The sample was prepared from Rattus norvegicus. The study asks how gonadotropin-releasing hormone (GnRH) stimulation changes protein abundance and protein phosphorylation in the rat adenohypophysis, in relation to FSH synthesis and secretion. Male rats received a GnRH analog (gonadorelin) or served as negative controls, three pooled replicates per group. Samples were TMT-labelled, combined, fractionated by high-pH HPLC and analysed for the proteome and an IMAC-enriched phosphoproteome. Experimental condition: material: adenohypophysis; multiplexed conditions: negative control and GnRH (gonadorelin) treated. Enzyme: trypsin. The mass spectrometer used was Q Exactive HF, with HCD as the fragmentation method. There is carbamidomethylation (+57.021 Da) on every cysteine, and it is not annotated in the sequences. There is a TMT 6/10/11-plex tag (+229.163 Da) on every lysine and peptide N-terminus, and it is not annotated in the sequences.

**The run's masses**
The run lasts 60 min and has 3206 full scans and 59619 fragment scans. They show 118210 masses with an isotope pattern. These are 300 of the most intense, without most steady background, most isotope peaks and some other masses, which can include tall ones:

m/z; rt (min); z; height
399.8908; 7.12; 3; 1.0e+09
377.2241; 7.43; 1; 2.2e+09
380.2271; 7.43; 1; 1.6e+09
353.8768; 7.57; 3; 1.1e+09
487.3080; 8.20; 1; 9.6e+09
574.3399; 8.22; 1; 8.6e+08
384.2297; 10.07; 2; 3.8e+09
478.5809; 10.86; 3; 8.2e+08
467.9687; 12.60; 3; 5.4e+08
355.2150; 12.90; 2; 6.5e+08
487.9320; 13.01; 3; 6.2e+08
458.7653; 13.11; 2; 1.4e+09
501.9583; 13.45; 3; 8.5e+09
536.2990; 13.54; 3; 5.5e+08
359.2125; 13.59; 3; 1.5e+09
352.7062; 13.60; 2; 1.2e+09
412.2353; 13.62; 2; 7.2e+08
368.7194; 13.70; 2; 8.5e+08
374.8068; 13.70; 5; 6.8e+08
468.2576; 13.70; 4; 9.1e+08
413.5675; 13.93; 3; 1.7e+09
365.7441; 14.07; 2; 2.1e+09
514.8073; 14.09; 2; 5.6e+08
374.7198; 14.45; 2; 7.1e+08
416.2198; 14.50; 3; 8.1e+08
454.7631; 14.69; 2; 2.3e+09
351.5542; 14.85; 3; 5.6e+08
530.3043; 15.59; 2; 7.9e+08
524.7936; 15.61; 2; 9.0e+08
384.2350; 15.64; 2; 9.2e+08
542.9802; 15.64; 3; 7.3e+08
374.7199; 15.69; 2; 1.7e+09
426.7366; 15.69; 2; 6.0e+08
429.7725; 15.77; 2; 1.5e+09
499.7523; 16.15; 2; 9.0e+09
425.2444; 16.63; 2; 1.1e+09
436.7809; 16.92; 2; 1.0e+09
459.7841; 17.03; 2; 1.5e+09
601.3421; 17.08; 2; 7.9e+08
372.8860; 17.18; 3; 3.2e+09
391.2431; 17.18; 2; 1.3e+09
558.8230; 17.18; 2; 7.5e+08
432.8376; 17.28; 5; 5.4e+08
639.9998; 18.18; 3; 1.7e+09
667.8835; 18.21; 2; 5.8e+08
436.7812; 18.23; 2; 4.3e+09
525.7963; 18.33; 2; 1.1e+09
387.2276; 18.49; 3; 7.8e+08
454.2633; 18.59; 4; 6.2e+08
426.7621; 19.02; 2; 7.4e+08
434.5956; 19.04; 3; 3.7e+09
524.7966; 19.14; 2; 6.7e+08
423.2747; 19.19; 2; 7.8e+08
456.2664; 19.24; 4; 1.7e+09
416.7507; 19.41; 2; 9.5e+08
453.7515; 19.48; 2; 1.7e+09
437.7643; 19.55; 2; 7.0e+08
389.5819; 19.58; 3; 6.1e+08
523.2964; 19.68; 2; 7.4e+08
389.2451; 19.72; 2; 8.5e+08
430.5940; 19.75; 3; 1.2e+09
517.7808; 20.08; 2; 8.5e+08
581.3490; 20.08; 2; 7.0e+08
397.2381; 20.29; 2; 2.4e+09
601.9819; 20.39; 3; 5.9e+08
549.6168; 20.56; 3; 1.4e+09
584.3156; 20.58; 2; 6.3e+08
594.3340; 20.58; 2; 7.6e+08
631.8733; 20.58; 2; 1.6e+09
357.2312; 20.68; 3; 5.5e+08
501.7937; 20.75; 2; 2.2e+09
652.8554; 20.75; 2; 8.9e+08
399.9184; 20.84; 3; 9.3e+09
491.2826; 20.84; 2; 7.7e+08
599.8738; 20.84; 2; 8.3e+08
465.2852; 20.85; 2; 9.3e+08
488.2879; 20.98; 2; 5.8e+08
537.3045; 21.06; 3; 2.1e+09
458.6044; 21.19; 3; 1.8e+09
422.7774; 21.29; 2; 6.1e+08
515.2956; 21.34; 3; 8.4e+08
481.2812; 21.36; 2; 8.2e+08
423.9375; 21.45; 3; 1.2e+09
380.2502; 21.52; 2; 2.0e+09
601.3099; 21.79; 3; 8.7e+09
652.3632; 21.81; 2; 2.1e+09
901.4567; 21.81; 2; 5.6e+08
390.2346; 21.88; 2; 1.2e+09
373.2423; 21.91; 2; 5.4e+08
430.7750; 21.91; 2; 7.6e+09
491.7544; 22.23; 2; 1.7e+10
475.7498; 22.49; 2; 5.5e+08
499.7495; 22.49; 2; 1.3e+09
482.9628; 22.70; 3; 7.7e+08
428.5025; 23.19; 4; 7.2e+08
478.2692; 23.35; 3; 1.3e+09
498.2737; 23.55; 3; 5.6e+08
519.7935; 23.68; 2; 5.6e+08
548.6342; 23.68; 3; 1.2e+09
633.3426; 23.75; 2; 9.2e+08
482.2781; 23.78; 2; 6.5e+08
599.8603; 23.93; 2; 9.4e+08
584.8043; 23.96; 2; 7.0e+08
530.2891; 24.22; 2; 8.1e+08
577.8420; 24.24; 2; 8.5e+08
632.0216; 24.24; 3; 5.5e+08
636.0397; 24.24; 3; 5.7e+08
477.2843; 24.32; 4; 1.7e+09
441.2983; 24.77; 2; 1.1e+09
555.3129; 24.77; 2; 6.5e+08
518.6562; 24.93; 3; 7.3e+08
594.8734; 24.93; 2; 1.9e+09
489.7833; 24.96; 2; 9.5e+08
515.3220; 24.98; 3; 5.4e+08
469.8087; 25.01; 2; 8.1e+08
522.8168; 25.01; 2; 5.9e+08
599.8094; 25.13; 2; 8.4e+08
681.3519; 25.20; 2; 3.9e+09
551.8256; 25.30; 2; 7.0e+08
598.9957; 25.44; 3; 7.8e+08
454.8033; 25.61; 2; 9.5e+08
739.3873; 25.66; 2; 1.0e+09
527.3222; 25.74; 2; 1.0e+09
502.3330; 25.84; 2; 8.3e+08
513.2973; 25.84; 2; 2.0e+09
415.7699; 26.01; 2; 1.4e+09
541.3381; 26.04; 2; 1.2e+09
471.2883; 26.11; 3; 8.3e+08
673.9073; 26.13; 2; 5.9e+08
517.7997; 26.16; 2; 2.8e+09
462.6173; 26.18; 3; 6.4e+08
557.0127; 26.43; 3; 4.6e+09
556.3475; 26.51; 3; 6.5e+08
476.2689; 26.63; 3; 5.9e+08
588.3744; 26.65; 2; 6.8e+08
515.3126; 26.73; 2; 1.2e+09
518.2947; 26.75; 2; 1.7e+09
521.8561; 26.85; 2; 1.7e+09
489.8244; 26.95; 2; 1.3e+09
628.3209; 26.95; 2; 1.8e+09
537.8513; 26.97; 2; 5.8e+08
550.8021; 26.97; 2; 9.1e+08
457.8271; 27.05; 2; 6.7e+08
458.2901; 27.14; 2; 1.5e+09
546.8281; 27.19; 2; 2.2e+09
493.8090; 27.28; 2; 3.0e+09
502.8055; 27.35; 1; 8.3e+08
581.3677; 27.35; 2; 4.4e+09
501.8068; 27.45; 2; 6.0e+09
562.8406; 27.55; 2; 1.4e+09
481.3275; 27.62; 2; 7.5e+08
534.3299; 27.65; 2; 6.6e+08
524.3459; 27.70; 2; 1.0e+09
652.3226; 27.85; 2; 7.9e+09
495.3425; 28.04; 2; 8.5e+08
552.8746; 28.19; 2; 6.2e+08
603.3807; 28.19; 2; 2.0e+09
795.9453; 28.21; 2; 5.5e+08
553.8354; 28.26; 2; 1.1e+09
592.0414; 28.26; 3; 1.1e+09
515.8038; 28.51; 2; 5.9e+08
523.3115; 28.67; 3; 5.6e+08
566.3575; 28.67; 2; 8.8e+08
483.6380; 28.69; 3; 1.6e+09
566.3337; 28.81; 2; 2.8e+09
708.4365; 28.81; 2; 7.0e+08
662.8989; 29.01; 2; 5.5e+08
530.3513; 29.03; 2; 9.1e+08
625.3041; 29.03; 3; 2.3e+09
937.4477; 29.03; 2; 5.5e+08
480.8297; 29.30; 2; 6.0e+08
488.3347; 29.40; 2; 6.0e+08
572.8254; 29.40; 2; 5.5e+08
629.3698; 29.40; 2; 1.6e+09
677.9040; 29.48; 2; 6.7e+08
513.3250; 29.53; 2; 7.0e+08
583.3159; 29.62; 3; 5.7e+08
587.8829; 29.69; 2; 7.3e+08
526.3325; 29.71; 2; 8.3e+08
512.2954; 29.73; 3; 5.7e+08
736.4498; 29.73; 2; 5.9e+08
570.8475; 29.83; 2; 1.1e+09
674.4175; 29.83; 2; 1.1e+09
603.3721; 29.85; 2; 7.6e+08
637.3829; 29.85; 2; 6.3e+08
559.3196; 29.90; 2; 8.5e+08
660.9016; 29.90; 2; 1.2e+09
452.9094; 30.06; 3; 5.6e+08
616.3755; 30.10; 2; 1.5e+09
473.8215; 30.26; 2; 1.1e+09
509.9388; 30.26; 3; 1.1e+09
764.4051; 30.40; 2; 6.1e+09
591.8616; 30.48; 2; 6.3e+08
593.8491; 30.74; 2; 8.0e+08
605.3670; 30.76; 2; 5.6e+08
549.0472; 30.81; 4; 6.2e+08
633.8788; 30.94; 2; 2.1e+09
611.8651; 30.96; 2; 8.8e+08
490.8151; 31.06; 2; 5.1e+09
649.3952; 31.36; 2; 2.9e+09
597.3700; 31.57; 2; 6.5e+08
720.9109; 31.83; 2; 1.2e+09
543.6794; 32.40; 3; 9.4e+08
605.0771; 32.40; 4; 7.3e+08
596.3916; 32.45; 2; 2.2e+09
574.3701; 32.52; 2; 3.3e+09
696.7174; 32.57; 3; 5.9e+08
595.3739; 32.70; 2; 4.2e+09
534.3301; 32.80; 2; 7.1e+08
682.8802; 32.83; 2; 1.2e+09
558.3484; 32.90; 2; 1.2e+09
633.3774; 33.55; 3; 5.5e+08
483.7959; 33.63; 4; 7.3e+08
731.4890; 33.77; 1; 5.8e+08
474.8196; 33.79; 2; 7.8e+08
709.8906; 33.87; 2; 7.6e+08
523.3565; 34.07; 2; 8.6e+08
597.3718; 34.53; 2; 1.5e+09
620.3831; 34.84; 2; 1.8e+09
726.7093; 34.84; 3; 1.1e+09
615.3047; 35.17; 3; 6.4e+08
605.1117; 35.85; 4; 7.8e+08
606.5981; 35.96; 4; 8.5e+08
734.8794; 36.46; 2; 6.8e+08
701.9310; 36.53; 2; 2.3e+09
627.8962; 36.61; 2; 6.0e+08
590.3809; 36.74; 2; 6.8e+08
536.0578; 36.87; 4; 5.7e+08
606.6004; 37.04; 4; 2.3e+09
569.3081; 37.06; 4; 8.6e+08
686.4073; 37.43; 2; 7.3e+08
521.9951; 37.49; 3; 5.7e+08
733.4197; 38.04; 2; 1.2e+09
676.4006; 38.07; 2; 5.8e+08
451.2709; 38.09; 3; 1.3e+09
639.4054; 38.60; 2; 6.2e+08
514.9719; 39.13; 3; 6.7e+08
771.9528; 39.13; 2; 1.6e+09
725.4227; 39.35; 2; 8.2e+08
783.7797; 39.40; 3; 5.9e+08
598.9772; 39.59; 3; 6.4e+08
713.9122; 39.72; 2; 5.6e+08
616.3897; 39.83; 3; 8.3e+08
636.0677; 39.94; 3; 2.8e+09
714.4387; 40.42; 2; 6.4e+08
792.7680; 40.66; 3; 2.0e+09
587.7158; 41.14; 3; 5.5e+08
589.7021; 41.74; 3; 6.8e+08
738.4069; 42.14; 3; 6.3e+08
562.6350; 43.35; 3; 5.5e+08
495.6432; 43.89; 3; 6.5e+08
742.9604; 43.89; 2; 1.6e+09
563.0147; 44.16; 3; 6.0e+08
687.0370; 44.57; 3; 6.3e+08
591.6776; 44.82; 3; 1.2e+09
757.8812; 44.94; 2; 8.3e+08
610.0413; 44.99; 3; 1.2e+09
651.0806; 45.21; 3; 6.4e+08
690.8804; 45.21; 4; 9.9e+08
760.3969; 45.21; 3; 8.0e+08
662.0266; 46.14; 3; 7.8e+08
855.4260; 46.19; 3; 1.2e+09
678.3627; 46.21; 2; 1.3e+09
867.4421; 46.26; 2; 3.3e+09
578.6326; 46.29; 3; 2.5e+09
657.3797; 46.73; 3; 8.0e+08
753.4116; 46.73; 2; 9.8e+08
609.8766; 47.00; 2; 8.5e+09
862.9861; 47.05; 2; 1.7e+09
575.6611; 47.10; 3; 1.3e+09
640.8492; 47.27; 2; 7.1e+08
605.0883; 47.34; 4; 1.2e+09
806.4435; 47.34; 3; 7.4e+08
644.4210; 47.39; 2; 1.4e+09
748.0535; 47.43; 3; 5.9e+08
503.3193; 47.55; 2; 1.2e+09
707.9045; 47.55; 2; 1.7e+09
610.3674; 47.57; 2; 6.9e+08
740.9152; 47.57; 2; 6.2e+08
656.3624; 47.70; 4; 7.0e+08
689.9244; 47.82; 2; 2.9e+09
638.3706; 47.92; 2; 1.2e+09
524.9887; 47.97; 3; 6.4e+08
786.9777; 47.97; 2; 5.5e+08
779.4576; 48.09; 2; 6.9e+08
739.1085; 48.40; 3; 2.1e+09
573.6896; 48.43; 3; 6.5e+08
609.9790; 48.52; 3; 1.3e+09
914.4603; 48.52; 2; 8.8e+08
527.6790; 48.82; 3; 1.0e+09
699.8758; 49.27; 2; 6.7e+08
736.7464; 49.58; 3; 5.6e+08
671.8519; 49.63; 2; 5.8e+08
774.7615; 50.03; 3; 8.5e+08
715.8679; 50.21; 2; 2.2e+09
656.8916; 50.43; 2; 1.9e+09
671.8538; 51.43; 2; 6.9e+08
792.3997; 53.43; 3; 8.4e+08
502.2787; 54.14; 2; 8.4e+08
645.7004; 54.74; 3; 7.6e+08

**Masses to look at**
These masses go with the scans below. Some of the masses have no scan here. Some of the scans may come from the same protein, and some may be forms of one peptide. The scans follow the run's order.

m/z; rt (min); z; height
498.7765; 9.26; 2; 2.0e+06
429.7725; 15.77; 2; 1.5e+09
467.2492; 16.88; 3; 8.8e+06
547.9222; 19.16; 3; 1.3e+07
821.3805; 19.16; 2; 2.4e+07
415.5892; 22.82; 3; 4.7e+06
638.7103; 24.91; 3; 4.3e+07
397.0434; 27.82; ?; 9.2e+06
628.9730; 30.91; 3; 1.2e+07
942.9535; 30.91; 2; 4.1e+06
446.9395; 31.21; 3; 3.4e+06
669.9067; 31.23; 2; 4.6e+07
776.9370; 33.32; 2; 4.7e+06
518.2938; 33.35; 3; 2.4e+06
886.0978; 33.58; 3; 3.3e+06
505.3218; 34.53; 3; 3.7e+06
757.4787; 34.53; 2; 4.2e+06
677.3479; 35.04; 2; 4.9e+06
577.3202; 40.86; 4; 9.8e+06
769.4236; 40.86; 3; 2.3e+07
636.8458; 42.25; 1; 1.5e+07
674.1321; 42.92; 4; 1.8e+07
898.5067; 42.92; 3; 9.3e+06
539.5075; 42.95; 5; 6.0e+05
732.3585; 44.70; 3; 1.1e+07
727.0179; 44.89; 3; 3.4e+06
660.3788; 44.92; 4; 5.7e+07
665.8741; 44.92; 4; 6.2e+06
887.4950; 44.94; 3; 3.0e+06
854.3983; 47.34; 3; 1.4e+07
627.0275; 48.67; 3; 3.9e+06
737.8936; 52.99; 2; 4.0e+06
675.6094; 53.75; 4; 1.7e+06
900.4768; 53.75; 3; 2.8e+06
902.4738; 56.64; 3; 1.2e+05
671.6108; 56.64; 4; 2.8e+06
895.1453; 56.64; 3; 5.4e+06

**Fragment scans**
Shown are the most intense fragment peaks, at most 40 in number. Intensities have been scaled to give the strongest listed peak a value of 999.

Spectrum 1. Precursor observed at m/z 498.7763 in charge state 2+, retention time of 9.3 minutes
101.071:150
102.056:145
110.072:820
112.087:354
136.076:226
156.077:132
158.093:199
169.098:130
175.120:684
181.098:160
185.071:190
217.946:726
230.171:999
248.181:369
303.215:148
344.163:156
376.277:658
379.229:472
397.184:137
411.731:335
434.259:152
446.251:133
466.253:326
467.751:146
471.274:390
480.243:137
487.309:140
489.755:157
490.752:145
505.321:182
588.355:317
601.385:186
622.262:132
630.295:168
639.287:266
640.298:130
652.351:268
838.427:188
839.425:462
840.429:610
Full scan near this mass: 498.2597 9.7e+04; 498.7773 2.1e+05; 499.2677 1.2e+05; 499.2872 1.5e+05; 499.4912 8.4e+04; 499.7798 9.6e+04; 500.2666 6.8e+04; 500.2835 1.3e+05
Annotation: no assignments
Likeliest peptide: not identified

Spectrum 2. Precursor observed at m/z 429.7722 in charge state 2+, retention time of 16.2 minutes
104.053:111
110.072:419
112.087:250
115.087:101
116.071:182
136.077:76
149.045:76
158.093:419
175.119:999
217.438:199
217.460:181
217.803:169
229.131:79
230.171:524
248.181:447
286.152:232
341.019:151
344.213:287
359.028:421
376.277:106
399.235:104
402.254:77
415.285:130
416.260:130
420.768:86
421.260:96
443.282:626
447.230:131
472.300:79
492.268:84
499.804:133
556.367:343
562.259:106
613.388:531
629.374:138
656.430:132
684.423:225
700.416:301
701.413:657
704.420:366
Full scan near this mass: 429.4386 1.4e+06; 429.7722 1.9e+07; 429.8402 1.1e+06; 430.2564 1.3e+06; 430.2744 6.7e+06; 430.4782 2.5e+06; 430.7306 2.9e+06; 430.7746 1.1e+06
Annotation: no assignments
Likeliest peptide: unknown

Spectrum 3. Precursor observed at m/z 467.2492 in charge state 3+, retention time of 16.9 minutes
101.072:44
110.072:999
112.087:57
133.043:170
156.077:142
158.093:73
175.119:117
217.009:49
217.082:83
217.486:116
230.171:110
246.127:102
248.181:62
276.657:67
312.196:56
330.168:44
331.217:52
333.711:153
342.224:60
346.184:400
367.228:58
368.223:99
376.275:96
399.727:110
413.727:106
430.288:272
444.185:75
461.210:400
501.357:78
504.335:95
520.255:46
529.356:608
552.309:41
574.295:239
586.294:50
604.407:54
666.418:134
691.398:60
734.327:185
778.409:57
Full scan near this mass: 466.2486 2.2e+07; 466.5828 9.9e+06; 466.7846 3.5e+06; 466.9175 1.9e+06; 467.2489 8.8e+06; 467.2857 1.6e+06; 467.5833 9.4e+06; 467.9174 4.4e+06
Annotation: 110.072 [imm. H], 112.087 [imm. R-NH3], 133.043 [imm. C(cam)], 158.093 [y1-NH3], 175.119 [y1], 230.171 [cleaved tag], 331.217 [b1], 333.711 [b4++], 346.184 [y4], 413.727 [b5++], 430.288 [b2], 444.185 [y5-NH3], 461.210 [y5], 501.357 [a3], 529.356 [b3], 574.295 [y6], 666.418 [b4], 734.327 [y7]
Likeliest peptide: TVVHCLN[Deamidated]GGGR
ID confidence: almost certain
Lower-ranked matches: none close
Protein: protein-tyrosine-phosphatase (Ptprm, A0A0G2K8V0)

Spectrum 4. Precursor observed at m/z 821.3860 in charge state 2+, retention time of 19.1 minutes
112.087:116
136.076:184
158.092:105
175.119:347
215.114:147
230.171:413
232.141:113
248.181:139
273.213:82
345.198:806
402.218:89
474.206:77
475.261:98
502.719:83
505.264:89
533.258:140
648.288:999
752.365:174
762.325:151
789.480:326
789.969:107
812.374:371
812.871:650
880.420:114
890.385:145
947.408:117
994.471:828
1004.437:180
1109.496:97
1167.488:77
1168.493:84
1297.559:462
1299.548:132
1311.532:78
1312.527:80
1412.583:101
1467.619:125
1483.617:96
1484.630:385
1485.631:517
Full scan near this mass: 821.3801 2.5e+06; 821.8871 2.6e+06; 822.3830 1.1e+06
Annotation: 112.087 [imm. R-NH3], 136.076 [imm. Y], 158.092 [y1-NH3], 175.119 [y1], 215.114 [y2-NH3], 230.171 [cleaved tag], 232.141 [y2], 345.198 [b1], 402.218 [b2], 475.261 [y5], 505.264 [a3], 533.258 [b3], 648.288 [b4], 752.365 [y8], 762.325 [b5], 812.374 [p-H2O++], 812.871 [p-NH3++], 880.420 [y9], 890.385 [b6], 947.408 [b7], 994.471 [y10], 1004.437 [b8], 1109.496 [y11], 1167.488 [b9], 1168.493 [b9 13C], 1297.559 [y13], 1311.532 [b11], 1312.527 [b11 13C], 1467.619 [b13]
Likeliest peptide: DGMDNQGGYGSVGR
ID confidence: highly likely
Lower-ranked matches: none close
Protein: Heterogeneous nuclear ribonucleoprotein H3 (Hnrnph3, D4ABK7)

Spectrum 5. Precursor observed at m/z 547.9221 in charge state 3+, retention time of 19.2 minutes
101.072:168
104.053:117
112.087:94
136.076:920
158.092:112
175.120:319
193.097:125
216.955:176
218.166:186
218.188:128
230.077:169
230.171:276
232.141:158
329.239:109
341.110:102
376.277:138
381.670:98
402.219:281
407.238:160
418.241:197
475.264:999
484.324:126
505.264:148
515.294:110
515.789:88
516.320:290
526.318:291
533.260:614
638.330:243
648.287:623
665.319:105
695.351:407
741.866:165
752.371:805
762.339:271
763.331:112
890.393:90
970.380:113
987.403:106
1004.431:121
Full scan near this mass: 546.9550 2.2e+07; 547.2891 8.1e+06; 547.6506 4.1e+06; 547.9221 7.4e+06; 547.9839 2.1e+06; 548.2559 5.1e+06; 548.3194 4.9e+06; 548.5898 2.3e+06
The same neutral mass as scan 4, in a different charge state and at about the same time. Shared peaks include scan 4's b4, b5, b6, b8, y1, y2, y5 and y8.
Annotation: 101.072 [imm. Q], 104.053 [imm. M], 112.087 [imm. R-NH3], 136.076 [imm. Y], 158.092 [y1-NH3], 175.120 [y1], 230.077 [int. DN], 230.171 [cleaved tag], 232.141 [y2], 402.219 [b2], 418.241 [y4], 475.264 [y5], 505.264 [a3], 533.260 [b3], 638.330 [y6], 648.287 [b4], 695.351 [y7], 752.371 [y8], 762.339 [b5], 890.393 [b6], 987.403 [b8-NH3], 1004.431 [b8]
Likeliest peptide: DGMDNQGGYGSVGR
ID confidence: almost certain
Lower-ranked matches: none close
Protein: Heterogeneous nuclear ribonucleoprotein H3 (Hnrnph3, D4ABK7)

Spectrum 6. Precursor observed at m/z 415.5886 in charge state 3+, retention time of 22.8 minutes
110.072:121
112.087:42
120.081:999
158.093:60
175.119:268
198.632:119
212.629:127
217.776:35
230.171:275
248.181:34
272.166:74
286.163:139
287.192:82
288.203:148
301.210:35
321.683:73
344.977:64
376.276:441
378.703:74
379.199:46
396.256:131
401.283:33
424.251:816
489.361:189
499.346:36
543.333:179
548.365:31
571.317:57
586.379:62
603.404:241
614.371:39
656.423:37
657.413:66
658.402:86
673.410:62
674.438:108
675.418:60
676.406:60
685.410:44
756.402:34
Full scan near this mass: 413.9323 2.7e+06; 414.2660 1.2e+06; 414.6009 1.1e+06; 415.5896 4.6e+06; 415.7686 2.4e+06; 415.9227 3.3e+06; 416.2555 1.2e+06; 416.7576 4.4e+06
Annotation: 110.072 [imm. H], 120.081 [imm. F], 212.629 [b2++], 230.171 [cleaved tag], 286.163 [b3++], 287.192 [b1], 321.683 [b4++], 376.276 [y1], 378.703 [b5++], 396.256 [a2], 424.251 [b2], 489.361 [y2], 571.317 [b3], 586.379 [y3-NH3], 603.404 [y3], 657.413 [y4-NH3], 674.438 [y4], 756.402 [b5]
Likeliest peptide: GHFANLK
ID confidence: almost certain
Lower-ranked matches: none close
Protein: Trafficking protein particle complex subunit 9 (Trappc9, E9PU02)

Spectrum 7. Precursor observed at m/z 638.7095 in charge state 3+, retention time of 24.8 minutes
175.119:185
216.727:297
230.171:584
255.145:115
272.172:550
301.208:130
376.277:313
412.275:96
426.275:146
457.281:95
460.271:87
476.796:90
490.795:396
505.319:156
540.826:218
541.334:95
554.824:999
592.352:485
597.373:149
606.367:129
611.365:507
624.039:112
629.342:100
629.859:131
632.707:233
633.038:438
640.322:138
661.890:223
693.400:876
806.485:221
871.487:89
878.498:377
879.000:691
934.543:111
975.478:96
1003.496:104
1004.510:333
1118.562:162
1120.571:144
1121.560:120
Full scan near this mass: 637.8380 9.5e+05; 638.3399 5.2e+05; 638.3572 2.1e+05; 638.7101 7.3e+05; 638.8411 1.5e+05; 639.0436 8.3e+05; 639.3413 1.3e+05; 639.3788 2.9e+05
Annotation: 230.171 [cleaved tag], 376.277 [y1], 426.275 [b3++], 490.795 [b4++], 505.319 [y2], 554.824 [b5++], 592.352 [y3], 611.365 [b6++], 632.707 [p-H2O+++], 633.038 [p-NH3+++], 661.890 [b7++], 693.400 [y4], 806.485 [y5], 934.543 [y6]
Likeliest peptide: KYTEQITSEK
ID confidence: almost certain
Lower-ranked matches: none close
Protein: NADH dehydrogenase [ubiquinone] 1 alpha subcomplex subunit 5 (Ndufa5, Q63362)

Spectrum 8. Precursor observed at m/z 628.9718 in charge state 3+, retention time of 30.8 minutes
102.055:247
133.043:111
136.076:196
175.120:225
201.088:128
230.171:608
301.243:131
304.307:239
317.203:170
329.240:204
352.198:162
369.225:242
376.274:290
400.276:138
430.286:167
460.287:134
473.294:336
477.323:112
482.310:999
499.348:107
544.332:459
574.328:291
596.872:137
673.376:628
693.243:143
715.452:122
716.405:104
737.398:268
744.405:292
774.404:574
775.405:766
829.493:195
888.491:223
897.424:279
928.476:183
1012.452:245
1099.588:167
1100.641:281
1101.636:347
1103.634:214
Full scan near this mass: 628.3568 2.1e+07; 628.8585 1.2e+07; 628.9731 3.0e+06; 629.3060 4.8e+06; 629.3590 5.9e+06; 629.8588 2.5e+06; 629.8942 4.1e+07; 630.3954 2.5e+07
Annotation: 102.055 [imm. E], 133.043 [imm. C(cam)], 136.076 [imm. Y], 175.120 [y1], 230.171 [cleaved tag], 460.287 [y4], 473.294 [b3], 544.332 [b4], 574.328 [y5], 673.376 [b5], 737.398 [y6], 744.405 [b6], 897.424 [y7], 1012.452 [y8]
Likeliest peptide: GSVAEAEDCYNTALR
ID confidence: almost certain
Lower-ranked matches: none close
Protein: UDP-N-acetylglucosamine--peptide N-acetylglucosaminyltransferase 110 kDa subunit (Ogt, P56558)

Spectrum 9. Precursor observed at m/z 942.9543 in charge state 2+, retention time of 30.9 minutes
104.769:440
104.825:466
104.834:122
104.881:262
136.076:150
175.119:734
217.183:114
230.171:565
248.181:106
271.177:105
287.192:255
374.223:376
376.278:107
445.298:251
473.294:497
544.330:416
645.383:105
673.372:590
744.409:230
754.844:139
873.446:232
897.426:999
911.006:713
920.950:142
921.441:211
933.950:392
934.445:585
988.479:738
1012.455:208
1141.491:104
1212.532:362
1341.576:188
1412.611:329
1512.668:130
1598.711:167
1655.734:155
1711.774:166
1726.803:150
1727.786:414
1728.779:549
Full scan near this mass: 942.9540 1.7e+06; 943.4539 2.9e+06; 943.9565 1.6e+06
Same neutral mass as scan 8, at another charge and at about the same time. Shared peaks include scan 8's b3, b4, b5, b6, y1, y7 and y8.
Annotation: 136.076 [imm. Y], 175.119 [y1], 230.171 [cleaved tag], 271.177 [y2-NH3], 287.192 [b1], 374.223 [b2], 445.298 [a3], 473.294 [b3], 544.330 [b4], 673.372 [b5], 744.409 [b6], 873.446 [b7], 897.426 [y7], 933.950 [p-H2O++], 934.445 [p-NH3++], 988.479 [b8], 1012.455 [y8], 1141.491 [y9], 1212.532 [y10], 1341.576 [y11], 1412.611 [y12], 1598.711 [y14]
Likeliest peptide: GSVAEAEDCYNTALR
ID confidence: almost certain
Lower-ranked matches: none close
Protein: UDP-N-acetylglucosamine--peptide N-acetylglucosaminyltransferase 110 kDa subunit (Ogt, P56558)

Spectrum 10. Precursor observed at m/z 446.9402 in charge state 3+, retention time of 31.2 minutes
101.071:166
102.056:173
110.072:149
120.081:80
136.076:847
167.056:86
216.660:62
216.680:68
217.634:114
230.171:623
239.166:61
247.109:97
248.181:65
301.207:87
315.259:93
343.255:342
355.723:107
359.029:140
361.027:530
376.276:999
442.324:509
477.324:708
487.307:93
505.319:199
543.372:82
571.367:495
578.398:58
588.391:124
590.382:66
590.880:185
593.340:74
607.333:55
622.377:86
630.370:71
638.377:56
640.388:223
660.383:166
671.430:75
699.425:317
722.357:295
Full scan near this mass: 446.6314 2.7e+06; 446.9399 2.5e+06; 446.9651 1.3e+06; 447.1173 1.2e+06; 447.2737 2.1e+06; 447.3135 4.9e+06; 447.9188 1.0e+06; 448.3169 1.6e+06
Annotation: 101.071 [imm. Q], 102.056 [imm. E], 136.076 [imm. Y], 230.171 [cleaved tag], 239.166 [y2++], 315.259 [a1], 343.255 [b1], 376.276 [y1], 442.324 [b2], 477.324 [y2], 543.372 [a3], 571.367 [b3], 622.377 [y3-H2O], 640.388 [y3], 671.430 [a4], 699.425 [b4]
Likeliest peptide: LVEQYTK
ID confidence: almost certain
Lower-ranked matches: none close
Protein: Splicing factor 3A subunit 1 (Sf3a1, D3ZQM0)

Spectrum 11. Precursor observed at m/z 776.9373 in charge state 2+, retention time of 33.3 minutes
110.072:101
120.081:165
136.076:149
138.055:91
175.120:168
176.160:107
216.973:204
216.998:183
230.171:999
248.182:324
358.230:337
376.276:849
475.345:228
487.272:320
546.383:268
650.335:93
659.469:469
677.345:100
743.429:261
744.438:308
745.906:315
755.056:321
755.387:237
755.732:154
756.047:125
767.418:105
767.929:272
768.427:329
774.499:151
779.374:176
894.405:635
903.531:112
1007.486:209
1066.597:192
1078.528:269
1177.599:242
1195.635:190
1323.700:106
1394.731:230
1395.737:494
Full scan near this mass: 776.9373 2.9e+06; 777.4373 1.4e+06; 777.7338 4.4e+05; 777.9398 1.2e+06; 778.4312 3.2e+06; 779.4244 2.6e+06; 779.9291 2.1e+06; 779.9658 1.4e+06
Annotation: 136.076 [imm. Y], 230.171 [cleaved tag], 358.230 [b1], 376.276 [y1], 475.345 [y2], 487.272 [b2], 546.383 [y3], 650.335 [b3], 659.469 [y4], 767.929 [p-H2O++], 768.427 [p-NH3++], 774.499 [y5], 779.374 [b4], 894.405 [b5], 903.531 [y6], 1007.486 [b6], 1066.597 [y7], 1078.528 [b7], 1177.599 [b8], 1195.635 [y8]
Likeliest peptide: QEYEDIAVK
ID confidence: almost certain
Lower-ranked matches: none close
Protein: UDP-N-acetylglucosamine--peptide N-acetylglucosaminyltransferase 110 kDa subunit (Ogt, P56558)

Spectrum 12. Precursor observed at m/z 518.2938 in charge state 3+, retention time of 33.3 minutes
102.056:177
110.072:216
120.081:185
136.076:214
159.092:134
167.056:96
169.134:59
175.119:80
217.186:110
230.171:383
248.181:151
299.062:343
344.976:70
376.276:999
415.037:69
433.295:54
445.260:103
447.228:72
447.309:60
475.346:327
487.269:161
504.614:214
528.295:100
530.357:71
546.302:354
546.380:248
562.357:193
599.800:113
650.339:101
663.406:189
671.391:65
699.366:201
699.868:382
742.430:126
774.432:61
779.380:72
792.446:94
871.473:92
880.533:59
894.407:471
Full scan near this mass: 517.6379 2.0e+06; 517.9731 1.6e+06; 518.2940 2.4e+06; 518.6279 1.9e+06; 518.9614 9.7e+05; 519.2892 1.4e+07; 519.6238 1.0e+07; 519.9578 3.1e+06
Same neutral mass as scan 11, at another charge and at about the same time. Recurring here: that scan's b2, b3, b4, b5, y1, y2 and y3.
Annotation: 102.056 [imm. E], 136.076 [imm. Y], 230.171 [cleaved tag], 376.276 [y1], 475.346 [y2], 487.269 [b2], 546.380 [y3], 650.339 [b3], 779.380 [b4], 894.407 [b5]
Likeliest peptide: QEYEDIAVK
ID confidence: almost certain
Lower-ranked matches: none close
Protein: UDP-N-acetylglucosamine--peptide N-acetylglucosaminyltransferase 110 kDa subunit (Ogt, P56558)

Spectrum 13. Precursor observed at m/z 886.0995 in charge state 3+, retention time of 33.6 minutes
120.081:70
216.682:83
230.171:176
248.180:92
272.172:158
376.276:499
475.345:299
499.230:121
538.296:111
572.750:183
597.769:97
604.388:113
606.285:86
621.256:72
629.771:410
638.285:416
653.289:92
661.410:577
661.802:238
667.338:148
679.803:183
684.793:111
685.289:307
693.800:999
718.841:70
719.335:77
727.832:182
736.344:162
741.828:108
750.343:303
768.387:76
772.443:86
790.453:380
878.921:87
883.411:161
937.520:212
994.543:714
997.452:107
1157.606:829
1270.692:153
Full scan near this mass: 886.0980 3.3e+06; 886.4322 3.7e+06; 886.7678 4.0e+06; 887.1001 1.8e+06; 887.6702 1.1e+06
Annotation: 120.081 [imm. F], 230.171 [cleaved tag], 376.276 [y1], 475.345 [y2], 499.230 [b7++], 538.296 [b3], 572.750 [b8++], 604.388 [y3], 621.256 [b9-NH3++], 629.771 [b9++], 661.410 [y4], 667.338 [b4], 684.793 [b10-H2O++], 685.289 [b10-NH3++], 693.800 [b10++], 741.828 [b11-NH3++], 750.343 [b11++], 768.387 [b5], 772.443 [y5-H2O], 790.453 [y5], 878.921 [y13-NH3++], 883.411 [b6], 937.520 [y6], 994.543 [y7], 997.452 [b7], 1157.606 [y8], 1270.692 [y9]
Likeliest peptide: GNHETDNM[Oxidation]NQIYGFEGEVK
ID confidence: almost certain
Lower-ranked matches: none close
Protein: Serine/threonine-protein phosphatase 5 (Ppp5c, P53042)

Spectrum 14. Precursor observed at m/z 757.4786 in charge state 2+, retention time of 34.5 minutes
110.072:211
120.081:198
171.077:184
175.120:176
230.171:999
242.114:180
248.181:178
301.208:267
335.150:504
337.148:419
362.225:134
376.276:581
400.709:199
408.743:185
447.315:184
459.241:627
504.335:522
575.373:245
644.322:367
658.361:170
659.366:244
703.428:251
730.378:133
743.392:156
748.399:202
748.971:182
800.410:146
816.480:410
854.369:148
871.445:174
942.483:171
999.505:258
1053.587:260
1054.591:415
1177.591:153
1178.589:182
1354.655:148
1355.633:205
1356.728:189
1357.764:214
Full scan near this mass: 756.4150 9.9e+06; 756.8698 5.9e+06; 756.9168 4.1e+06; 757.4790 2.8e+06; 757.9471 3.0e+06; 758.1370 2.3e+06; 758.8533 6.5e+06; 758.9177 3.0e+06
Annotation: 230.171 [cleaved tag], 301.208 [b1], 376.276 [y1], 504.335 [y2], 748.971 [p-NH3++]
Likeliest peptide: AQQIQVLQK
ID confidence: highly likely
Lower-ranked matches: none close
Protein: Fibrinogen alpha chain (Fga, P06399)

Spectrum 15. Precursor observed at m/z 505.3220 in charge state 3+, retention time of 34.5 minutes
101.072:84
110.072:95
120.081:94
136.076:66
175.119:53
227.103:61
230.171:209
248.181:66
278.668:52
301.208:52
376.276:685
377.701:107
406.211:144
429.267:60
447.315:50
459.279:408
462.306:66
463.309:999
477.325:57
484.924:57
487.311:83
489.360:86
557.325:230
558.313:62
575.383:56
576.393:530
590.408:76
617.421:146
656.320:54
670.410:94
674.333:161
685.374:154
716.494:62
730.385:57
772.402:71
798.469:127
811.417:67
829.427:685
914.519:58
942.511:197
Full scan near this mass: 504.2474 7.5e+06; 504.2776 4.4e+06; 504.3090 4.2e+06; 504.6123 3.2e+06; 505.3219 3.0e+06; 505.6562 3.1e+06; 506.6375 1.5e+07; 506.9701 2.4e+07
Annotation: 101.072 [imm. Q], 230.171 [cleaved tag], 301.208 [b1], 376.276 [y1], 429.267 [b2], 487.311 [y2-NH3], 557.325 [b3], 617.421 [y3], 670.410 [b4], 716.494 [y4], 798.469 [b5]
Likeliest peptide: AQQIQVLQK
ID confidence: almost certain
Lower-ranked matches: none close
Protein: Fibrinogen alpha chain (Fga, P06399)

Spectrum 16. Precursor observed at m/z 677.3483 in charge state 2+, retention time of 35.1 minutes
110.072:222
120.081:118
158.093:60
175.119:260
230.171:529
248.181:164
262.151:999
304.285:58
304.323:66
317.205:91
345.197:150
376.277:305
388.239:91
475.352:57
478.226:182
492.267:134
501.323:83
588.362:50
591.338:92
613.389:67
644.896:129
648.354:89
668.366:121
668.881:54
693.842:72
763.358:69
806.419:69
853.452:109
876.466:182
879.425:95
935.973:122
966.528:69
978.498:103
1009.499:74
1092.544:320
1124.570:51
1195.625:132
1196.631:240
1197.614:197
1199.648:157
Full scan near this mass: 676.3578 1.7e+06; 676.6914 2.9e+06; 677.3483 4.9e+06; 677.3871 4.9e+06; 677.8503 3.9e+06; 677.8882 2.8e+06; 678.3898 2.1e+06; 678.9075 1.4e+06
Annotation: 120.081 [imm. F], 158.093 [y1-NH3], 175.119 [y1], 230.171 [cleaved tag], 262.151 [y2], 317.205 [a1], 345.197 [b1], 478.226 [y4], 492.267 [b2], 591.338 [b3], 648.354 [b4], 763.358 [y7], 876.466 [b6], 1009.499 [y9], 1092.544 [b8]
Likeliest peptide: DFVGLDTDSR
ID confidence: almost certain
Lower-ranked matches: none close
Protein: Trafficking protein particle complex subunit 9 (Trappc9, E9PU02)
Looks chimeric with: SALSCMVK (2+, m/z 677.39): 376.277 [y1], 388.239 [b2], 501.323 [b3], 853.452 [y5], 879.425 [b6], 966.528 [y6], 978.498 [b7]

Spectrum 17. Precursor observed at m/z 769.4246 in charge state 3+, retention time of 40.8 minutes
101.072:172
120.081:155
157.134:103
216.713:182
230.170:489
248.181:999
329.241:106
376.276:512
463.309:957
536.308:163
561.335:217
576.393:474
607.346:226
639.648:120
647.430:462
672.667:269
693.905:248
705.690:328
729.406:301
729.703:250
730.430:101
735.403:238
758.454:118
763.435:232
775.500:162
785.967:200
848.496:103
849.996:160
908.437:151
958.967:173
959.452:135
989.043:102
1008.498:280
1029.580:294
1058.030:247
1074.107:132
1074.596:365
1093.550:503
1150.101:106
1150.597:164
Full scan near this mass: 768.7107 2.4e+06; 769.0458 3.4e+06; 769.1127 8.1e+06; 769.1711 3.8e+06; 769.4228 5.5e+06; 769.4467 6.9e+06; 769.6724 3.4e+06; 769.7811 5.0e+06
Annotation: 101.072 [imm. Q], 120.081 [imm. F], 230.170 [cleaved tag], 376.276 [y1], 561.335 [y7++]
Likeliest peptide: GLIDEANQDFTNRINK
ID confidence: about even
Lower-ranked matches: none close
Protein: Fibrinogen alpha chain (Fga, P06399), if the peptide is right

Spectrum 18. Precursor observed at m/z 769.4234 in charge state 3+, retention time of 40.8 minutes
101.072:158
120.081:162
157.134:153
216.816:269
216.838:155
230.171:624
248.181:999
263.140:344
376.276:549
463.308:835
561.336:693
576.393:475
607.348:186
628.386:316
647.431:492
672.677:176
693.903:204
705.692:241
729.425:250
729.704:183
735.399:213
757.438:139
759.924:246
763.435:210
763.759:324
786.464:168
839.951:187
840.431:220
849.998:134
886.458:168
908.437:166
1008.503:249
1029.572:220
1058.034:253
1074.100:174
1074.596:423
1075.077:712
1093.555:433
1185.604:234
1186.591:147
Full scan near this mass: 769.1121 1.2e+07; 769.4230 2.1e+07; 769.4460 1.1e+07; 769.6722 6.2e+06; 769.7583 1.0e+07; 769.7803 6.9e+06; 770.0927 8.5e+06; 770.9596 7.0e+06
Annotation: 101.072 [imm. Q], 120.081 [imm. F], 230.171 [cleaved tag], 376.276 [y1], 561.336 [y7++], 628.386 [b4], 757.438 [b5], 763.759 [p-NH3+++], 839.951 [y12++], 1185.604 [b9]
Likeliest peptide: GLIDEANQDFTNRINK
ID confidence: highly likely
Lower-ranked matches: none close
Protein: Fibrinogen alpha chain (Fga, P06399)

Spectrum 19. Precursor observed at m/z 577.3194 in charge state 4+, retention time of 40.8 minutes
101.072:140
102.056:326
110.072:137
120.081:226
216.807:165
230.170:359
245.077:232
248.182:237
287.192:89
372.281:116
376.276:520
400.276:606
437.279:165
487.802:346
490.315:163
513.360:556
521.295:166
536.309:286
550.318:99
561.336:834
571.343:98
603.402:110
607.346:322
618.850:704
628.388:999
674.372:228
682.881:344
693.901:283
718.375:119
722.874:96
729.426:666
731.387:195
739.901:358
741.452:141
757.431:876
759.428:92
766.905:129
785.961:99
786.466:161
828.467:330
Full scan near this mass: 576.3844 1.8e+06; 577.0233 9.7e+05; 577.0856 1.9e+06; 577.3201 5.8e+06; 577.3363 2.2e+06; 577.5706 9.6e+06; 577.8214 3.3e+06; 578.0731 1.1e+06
Same neutral mass as scan 18, in a different charge state and at about the same time. The peaks in common include scan 18's b4, b5, y1 and y7++.
Annotation: 101.072 [imm. Q], 102.056 [imm. E], 120.081 [imm. F], 230.170 [cleaved tag], 245.077 [int. DE], 287.192 [b1], 372.281 [a2], 376.276 [y1], 400.276 [b2], 437.279 [y5++], 487.802 [y6++], 490.315 [y2], 513.360 [b3], 561.336 [y7++], 603.402 [y3], 618.850 [y8++], 628.388 [b4], 674.372 [y9-NH3++], 682.881 [y9++], 731.387 [y10-NH3++], 739.901 [y10++], 757.431 [b5], 766.905 [y11-NH3++], 828.467 [b6]
Likeliest peptide: GLIDEANQDFTNRINK
ID confidence: almost certain
Lower-ranked matches: none close
Protein: Fibrinogen alpha chain (Fga, P06399)

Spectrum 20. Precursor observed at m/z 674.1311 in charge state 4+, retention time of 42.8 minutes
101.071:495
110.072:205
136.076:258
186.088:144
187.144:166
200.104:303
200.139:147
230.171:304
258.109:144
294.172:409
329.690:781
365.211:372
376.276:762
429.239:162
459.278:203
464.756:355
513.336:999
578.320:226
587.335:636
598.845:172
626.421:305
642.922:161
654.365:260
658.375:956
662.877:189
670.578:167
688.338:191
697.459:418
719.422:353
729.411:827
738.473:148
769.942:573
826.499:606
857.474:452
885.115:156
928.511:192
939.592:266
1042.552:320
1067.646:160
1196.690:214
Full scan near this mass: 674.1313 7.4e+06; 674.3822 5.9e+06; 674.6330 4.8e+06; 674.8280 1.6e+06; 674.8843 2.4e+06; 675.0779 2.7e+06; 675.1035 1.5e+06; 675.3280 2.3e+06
Annotation: 101.071 [imm. Q], 110.072 [imm. H], 186.088 [int. AN], 200.104 [int. QA], 230.171 [cleaved tag], 258.109 [int. QE], 376.276 [y1], 459.278 [b2], 513.336 [y2], 587.335 [b3], 598.845 [y8++], 626.421 [y3], 654.365 [y9-NH3++], 658.375 [b4], 662.877 [y9++], 697.459 [y4], 719.422 [y10++], 729.411 [b5], 769.942 [y11++], 826.499 [y5], 857.474 [b6], 928.511 [b7], 939.592 [y6], 1042.552 [b8], 1067.646 [y7], 1196.690 [y8]
Likeliest peptide: TQQAAQANITLQEQIEAIHK
ID confidence: almost certain
Lower-ranked matches: none close
Protein: Splicing factor 3A subunit 1 (Sf3a1, D3ZQM0)

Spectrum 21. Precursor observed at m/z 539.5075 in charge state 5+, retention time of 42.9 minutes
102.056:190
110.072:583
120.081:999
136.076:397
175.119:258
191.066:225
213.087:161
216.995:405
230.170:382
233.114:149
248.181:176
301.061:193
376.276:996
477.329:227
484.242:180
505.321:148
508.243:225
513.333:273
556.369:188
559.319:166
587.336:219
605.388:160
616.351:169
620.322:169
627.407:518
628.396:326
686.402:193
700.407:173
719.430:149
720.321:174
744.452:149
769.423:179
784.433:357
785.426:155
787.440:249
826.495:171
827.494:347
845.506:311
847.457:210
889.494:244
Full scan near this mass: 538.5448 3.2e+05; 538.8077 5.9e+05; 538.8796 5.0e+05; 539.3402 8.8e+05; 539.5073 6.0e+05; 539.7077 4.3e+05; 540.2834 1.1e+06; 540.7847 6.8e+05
Same neutral mass as scan 20, at another charge and at about the same time. The peaks in common include that scan's b3, y1, y2, y5 and y10++.
Annotation: 102.056 [imm. E], 110.072 [imm. H], 230.170 [cleaved tag], 376.276 [y1], 513.333 [y2], 587.336 [b3], 719.430 [y10++], 826.495 [y5]
Likeliest peptide: TQQAAQANITLQEQIEAIHK
ID confidence: highly likely
Lower-ranked matches: none close
Protein: Splicing factor 3A subunit 1 (Sf3a1, D3ZQM0)

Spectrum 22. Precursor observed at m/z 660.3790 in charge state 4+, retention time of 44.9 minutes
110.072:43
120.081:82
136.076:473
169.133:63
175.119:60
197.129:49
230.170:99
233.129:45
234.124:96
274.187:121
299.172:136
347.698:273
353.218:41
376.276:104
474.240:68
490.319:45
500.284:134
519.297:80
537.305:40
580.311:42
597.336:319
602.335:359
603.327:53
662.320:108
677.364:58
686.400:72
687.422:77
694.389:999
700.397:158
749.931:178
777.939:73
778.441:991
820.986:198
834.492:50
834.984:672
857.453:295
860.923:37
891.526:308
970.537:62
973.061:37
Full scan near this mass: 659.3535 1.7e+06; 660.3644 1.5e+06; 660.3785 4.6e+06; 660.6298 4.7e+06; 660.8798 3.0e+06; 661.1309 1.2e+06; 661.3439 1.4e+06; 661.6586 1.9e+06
Annotation: 136.076 [imm. Y], 169.133 [int. PV-CO], 175.119 [y1], 197.129 [int. PV], 230.170 [cleaved tag], 274.187 [y2], 299.172 [y5++], 347.698 [y6++], 353.218 [int. PVVG], 474.240 [b2], 500.284 [y4], 580.311 [y5-NH3], 597.336 [y5], 602.335 [b7++], 662.320 [b4], 677.364 [y6-NH3], 694.389 [y6], 700.397 [b9++], 749.931 [b10++], 778.441 [b11++], 834.984 [b12++], 857.453 [y7], 891.526 [b13++], 970.537 [y8], 973.061 [b14++]
Likeliest peptide: EDSTPSKPVVGIIYPPPEVR
ID confidence: almost certain
Lower-ranked matches: none close
Protein: Splicing factor 3A subunit 1 (Sf3a1, D3ZQM0)

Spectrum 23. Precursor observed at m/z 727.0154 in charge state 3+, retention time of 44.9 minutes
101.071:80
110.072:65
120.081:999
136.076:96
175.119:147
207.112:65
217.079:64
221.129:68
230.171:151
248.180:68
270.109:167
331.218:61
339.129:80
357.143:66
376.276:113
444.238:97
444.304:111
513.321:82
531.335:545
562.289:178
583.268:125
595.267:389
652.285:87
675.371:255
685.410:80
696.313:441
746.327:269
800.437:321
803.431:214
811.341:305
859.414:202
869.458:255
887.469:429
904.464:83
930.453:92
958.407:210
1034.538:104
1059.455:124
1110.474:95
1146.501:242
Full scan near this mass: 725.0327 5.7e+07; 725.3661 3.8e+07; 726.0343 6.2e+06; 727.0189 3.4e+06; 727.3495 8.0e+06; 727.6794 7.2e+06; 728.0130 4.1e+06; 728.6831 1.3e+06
Annotation: 101.071 [imm. Q], 120.081 [imm. F], 136.076 [imm. Y], 175.119 [y1], 230.171 [cleaved tag], 562.289 [b3], 583.268 [y4], 675.371 [b4], 746.327 [y5], 803.431 [b5], 859.414 [y6], 930.453 [y7]
Likeliest peptide: MNSLQTEDTAIYFCTR
ID confidence: almost certain
Lower-ranked matches: none close
Protein: Ig-like domain-containing protein (A0ABK0LNM9)

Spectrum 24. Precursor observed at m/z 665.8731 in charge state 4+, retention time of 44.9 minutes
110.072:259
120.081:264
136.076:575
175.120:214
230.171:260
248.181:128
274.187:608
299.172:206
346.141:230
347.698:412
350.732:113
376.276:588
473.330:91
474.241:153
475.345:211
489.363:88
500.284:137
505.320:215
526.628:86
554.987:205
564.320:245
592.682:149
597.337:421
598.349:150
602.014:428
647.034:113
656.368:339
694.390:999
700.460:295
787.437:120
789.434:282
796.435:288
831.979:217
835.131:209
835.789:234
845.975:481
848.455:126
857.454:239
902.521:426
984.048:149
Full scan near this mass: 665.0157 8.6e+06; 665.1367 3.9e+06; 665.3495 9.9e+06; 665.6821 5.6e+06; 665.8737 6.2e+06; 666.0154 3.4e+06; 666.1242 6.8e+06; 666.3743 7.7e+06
Annotation: 136.076 [imm. Y], 175.120 [y1], 230.171 [cleaved tag], 274.187 [y2], 299.172 [y5++], 347.698 [y6++], 500.284 [y4], 597.337 [y5], 694.390 [y6], 789.434 [b11++], 845.975 [b12++], 857.454 [y7], 902.521 [b13++], 984.048 [b14++]
Likeliest peptide: EDSTPSKPVVGIIYPPPEVR with a sodium ion in place of a proton (+21.982 Da) (unlocalised)
ID confidence: about even
Lower-ranked matches: none close
Protein: Splicing factor 3A subunit 1 (Sf3a1, D3ZQM0), if the peptide is right

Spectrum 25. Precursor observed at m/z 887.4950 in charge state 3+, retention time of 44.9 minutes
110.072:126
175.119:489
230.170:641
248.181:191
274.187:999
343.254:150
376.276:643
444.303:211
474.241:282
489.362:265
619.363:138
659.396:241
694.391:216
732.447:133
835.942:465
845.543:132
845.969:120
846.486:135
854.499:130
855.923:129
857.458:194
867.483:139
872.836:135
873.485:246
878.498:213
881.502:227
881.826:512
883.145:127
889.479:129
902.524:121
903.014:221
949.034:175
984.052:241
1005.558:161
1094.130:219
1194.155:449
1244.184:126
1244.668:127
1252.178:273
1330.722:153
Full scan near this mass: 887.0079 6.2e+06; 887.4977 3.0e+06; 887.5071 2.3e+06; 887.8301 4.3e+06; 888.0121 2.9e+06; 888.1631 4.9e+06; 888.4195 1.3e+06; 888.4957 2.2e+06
Annotation: no assignments
Likeliest peptide: unknown

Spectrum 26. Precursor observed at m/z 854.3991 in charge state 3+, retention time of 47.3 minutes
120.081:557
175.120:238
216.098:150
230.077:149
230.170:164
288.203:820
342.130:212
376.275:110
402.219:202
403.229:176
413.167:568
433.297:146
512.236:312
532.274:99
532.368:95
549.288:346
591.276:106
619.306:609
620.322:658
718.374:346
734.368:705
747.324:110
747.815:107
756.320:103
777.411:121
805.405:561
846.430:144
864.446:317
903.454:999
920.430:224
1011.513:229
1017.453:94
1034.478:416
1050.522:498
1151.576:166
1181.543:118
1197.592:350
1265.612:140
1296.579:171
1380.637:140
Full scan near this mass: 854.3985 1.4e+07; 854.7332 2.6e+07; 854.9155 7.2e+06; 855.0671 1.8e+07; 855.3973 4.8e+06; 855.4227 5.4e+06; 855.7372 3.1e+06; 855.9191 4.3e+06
Annotation: 120.081 [imm. F], 175.120 [y1], 216.098 [int. NT], 230.077 [int. N[Deamidated]N], 230.170 [cleaved tag], 288.203 [y2], 402.219 [b2], 403.229 [y3], 532.274 [y4], 549.288 [b3], 619.306 [y5], 620.322 [b4], 718.374 [y6], 734.368 [b5], 777.411 [a6], 805.405 [b6], 846.430 [y7], 903.454 [y8], 920.430 [b7], 1017.453 [b8-NH3], 1034.478 [b8], 1050.522 [y9], 1151.576 [y10], 1181.543 [b9], 1265.612 [y11], 1296.579 [b10], 1380.637 [y12]
Likeliest peptide: GDFANAN[Deamidated]NFDNTFGQVSEDLR
ID confidence: highly likely
Lower-ranked matches: none close
Protein: Fibrinogen alpha chain (Fga, P06399)

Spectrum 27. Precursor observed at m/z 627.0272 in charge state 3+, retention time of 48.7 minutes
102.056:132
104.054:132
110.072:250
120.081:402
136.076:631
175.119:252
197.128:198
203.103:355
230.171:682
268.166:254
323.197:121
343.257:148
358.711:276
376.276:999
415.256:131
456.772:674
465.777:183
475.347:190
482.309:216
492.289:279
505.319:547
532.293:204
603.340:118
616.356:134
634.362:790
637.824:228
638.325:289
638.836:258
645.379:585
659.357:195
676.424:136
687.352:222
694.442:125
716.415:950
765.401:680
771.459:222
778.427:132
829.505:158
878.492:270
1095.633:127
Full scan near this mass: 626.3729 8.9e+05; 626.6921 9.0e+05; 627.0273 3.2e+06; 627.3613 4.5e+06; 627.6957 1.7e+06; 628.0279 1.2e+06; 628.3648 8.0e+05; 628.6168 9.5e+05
Annotation: 102.056 [imm. E], 104.054 [imm. M], 230.171 [cleaved tag], 376.276 [y1], 505.319 [y2], 532.293 [b4], 616.356 [y3-H2O], 634.362 [y3], 645.379 [b5], 716.415 [b6], 765.401 [y4], 829.505 [b7], 878.492 [y5]
Likeliest peptide: GASSIAITALMEEK
ID confidence: almost certain
Lower-ranked matches: none close
Protein: RB binding protein 6, ubiquitin ligase (Rbbp6, A0ABK0LEQ4)

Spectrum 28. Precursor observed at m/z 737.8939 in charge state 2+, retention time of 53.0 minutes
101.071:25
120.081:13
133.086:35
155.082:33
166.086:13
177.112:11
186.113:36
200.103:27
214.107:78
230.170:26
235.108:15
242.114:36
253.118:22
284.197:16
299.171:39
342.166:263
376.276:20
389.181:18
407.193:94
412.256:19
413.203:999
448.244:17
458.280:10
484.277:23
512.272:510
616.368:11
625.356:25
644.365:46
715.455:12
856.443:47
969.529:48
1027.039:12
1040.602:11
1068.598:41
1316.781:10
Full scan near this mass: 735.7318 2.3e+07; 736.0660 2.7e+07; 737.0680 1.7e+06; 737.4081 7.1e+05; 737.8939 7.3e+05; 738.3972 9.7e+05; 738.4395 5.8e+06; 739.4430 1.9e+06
Annotation: 120.081 [imm. F], 166.086 [y1], 230.170 [cleaved tag], 235.108 [y2-H2O], 253.118 [y2], 389.181 [y4-H2O], 407.193 [y4], 448.244 [b2], 616.368 [a4], 644.365 [b4], 856.443 [b6], 969.529 [b7], 1040.602 [a8], 1068.598 [b8]
Likeliest peptide: MSPVPDLVPGSF
ID confidence: highly likely
Lower-ranked matches: none close
Protein: Fibrinogen alpha chain (Fga, P06399)

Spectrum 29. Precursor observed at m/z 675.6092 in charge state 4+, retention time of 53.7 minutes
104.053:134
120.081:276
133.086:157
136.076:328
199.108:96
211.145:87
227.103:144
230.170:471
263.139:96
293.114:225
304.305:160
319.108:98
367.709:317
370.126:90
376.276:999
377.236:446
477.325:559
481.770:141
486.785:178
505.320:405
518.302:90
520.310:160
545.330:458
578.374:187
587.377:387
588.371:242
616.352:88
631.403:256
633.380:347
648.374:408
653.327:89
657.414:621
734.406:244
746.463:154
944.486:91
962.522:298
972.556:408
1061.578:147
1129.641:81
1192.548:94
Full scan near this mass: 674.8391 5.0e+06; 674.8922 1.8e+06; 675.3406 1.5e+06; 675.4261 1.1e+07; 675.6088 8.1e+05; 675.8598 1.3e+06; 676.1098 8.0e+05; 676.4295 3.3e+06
Annotation: 104.053 [imm. M], 120.081 [imm. F], 136.076 [imm. Y], 199.108 [int. TP], 211.145 [int. PL], 227.103 [int. PE], 230.170 [cleaved tag], 263.139 [int. VY], 293.114 [int. YE], 376.276 [y1], 377.236 [b1], 486.785 [y6++], 505.320 [y2], 587.377 [b3], 616.352 [y3-NH3], 633.380 [y3], 734.406 [b4], 746.463 [y4], 962.522 [b6], 972.556 [y6], 1061.578 [b7]
Likeliest peptide: FPLM[Oxidation]LDVYELCTPELQEK
ID confidence: almost certain
Lower-ranked matches: none close
Protein: Ubiquitin carboxyl-terminal hydrolase (Usp14, Q5U2N2)

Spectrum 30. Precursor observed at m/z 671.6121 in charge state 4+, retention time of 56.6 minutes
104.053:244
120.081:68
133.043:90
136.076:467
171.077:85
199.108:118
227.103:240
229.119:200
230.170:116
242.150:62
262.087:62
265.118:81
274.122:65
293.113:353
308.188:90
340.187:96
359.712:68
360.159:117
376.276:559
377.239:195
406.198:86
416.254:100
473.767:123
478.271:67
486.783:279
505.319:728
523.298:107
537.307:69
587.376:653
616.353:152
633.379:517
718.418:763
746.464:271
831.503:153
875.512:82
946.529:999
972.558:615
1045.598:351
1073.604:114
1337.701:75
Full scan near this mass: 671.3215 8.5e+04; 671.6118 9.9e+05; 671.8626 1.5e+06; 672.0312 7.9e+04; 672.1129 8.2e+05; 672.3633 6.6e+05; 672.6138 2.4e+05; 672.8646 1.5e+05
Against scan 29, this peptide measures about 15.99 Da lighter. The peaks in common include that scan's b1, b3, y1, y2, y3, y4, y6 and y6++. Moved by the same mass: that scan's b4 to 718.418, b6 to 946.529, b7 to 1045.598.
Annotation: 104.053 [imm. M], 120.081 [imm. F], 133.043 [imm. C(cam)], 136.076 [imm. Y], 199.108 [int. TP], 227.103 [int. PE], 229.119 [int. LD], 230.170 [cleaved tag], 242.150 [int. LQ], 262.087 [int. CT], 265.118 [int. YE-CO], 274.122 [int. LC], 293.113 [int. YE], 308.188 [y3-H2O++], 340.187 [int. PEL], 360.159 [int. MLD], 376.276 [y1], 377.239 [b1], 406.198 [int. YEL], 478.271 [y6-NH3++], 486.783 [y6++], 505.319 [y2], 537.307 [y7++], 587.376 [b3], 616.353 [y3-NH3], 633.379 [y3], 718.418 [b4], 746.464 [y4], 831.503 [b5], 875.512 [y5], 946.529 [b6], 972.558 [y6], 1045.598 [b7], 1073.604 [y7], 1337.701 [b9]
Likeliest peptide: FPLMLDVYELCTPELQEK
ID confidence: almost certain
Lower-ranked matches: none close
Protein: Ubiquitin carboxyl-terminal hydrolase (Usp14, Q5U2N2)

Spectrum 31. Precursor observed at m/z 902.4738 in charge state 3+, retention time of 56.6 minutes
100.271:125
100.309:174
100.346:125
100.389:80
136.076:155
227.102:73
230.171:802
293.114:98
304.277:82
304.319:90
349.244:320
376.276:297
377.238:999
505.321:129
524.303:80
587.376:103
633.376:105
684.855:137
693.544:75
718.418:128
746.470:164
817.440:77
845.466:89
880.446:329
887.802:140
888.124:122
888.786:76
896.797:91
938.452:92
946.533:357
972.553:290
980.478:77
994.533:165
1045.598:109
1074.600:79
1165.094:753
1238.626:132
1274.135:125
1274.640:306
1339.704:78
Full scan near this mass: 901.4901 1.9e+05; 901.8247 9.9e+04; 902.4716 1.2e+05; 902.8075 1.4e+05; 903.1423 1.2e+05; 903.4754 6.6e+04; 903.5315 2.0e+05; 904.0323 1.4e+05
Compared with scan 30, the neutral mass is about 21.98 Da heavier. Recurring here: scan 30's b3, b4, b6, b7, y1, y2, y3 and y4. Shifted by that mass: that scan's y6 to 994.533.
Annotation: 136.076 [imm. Y], 230.171 [cleaved tag], 293.114 [int. YE], 349.244 [a1], 376.276 [y1], 377.238 [b1], 505.321 [y2], 587.376 [b3], 633.376 [y3], 684.855 [y9++], 718.418 [b4], 746.470 [y4], 880.446 [y12++], 896.797 [p-NH3+++], 946.533 [b6], 994.533 [y6], 1045.598 [b7], 1165.094 [y17++]
Likeliest peptide: FPLMLDVYELCTPELQEK plus a sodium ion in place of a proton (+21.982 Da), site not determined
ID confidence: highly likely
Lower-ranked matches: none close
Protein: Ubiquitin carboxyl-terminal hydrolase (Usp14, Q5U2N2)

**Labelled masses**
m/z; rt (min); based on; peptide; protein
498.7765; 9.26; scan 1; unknown; -
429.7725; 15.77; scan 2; unknown; -
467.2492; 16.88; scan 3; TVVHCLN[Deamidated]GGGR; Ptprm
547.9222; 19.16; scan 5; DGMDNQGGYGSVGR; Hnrnph3
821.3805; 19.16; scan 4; DGMDNQGGYGSVGR; Hnrnph3
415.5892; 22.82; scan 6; GHFANLK; Trappc9
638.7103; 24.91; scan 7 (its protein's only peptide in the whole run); KYTEQITSEK; Ndufa5 (rests on one peptide)
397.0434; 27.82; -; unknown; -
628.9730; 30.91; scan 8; GSVAEAEDCYNTALR; Ogt
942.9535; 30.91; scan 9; GSVAEAEDCYNTALR; Ogt
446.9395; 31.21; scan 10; LVEQYTK; Sf3a1
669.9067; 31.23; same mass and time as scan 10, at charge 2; LVEQYTK; Sf3a1
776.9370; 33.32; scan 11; QEYEDIAVK; Ogt
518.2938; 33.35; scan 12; QEYEDIAVK; Ogt
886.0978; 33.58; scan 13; GNHETDNM[Oxidation]NQIYGFEGEVK; Ppp5c
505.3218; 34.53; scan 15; AQQIQVLQK; Fga
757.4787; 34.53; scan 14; AQQIQVLQK; Fga
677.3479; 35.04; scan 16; DFVGLDTDSR; Trappc9
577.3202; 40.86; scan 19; GLIDEANQDFTNRINK; Fga
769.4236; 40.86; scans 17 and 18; GLIDEANQDFTNRINK; Fga
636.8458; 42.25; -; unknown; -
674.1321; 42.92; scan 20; TQQAAQANITLQEQIEAIHK; Sf3a1
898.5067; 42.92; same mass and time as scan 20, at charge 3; TQQAAQANITLQEQIEAIHK; Sf3a1
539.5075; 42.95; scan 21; TQQAAQANITLQEQIEAIHK; Sf3a1
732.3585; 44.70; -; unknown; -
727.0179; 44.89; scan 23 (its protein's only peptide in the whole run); MNSLQTEDTAIYFCTR; Ig-like domain-containing protein (A0ABK0LNM9) (rests on one peptide)
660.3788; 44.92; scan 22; EDSTPSKPVVGIIYPPPEVR; Sf3a1
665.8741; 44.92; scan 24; EDSTPSKPVVGIIYPPPEVR with a sodium ion in place of a proton (+21.982 Da); the site is not settled (only a guess); Sf3a1, if the peptide is right
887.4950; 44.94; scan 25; unknown; -
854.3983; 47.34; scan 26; GDFANAN[Deamidated]NFDNTFGQVSEDLR; Fga
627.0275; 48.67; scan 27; GASSIAITALMEEK; Rbbp6
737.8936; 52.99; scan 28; MSPVPDLVPGSF; Fga
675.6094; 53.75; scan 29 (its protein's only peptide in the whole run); FPLM[Oxidation]LDVYELCTPELQEK; Usp14 (rests on one peptide)
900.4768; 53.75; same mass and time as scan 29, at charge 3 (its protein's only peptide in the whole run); FPLM[Oxidation]LDVYELCTPELQEK; Usp14 (rests on one peptide)
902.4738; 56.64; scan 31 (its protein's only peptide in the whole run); FPLMLDVYELCTPELQEK and a sodium ion in place of a proton (+21.982 Da), position not fixed by the fragments; Usp14 (rests on one peptide)
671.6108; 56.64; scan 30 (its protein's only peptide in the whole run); FPLMLDVYELCTPELQEK; Usp14 (rests on one peptide)
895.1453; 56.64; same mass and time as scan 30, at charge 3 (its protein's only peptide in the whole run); FPLMLDVYELCTPELQEK; Usp14 (rests on one peptide)

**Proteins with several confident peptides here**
- Scans 6 and 16: 2 peptides of Trafficking protein particle complex subunit 9 (Trappc9, E9PU02). These scans cover residues 186-195 and 949-955 of its 1139 residues.
- Scans 8, 9, 11 and 12: 2 peptides of UDP-N-acetylglucosamine--peptide N-acetylglucosaminyltransferase 110 kDa subunit (Ogt, P56558). These scans cover residues 297-311 and 964-972 of its 1036 residues.
- Scans 10, 20, 21 and 22: 3 peptides of Splicing factor 3A subunit 1 (Sf3a1, D3ZQM0). These scans cover residues 31-50, 211-217 and 510-529 of its 791 residues. Scan 24 may belong here too.
- Scans 14, 15, 18, 19, 26 and 28: 4 peptides of Fibrinogen alpha chain (Fga, P06399). These scans cover residues 73-88, 116-136, 150-158 and 227-238 of its 782 residues. Scan 17 may belong here too.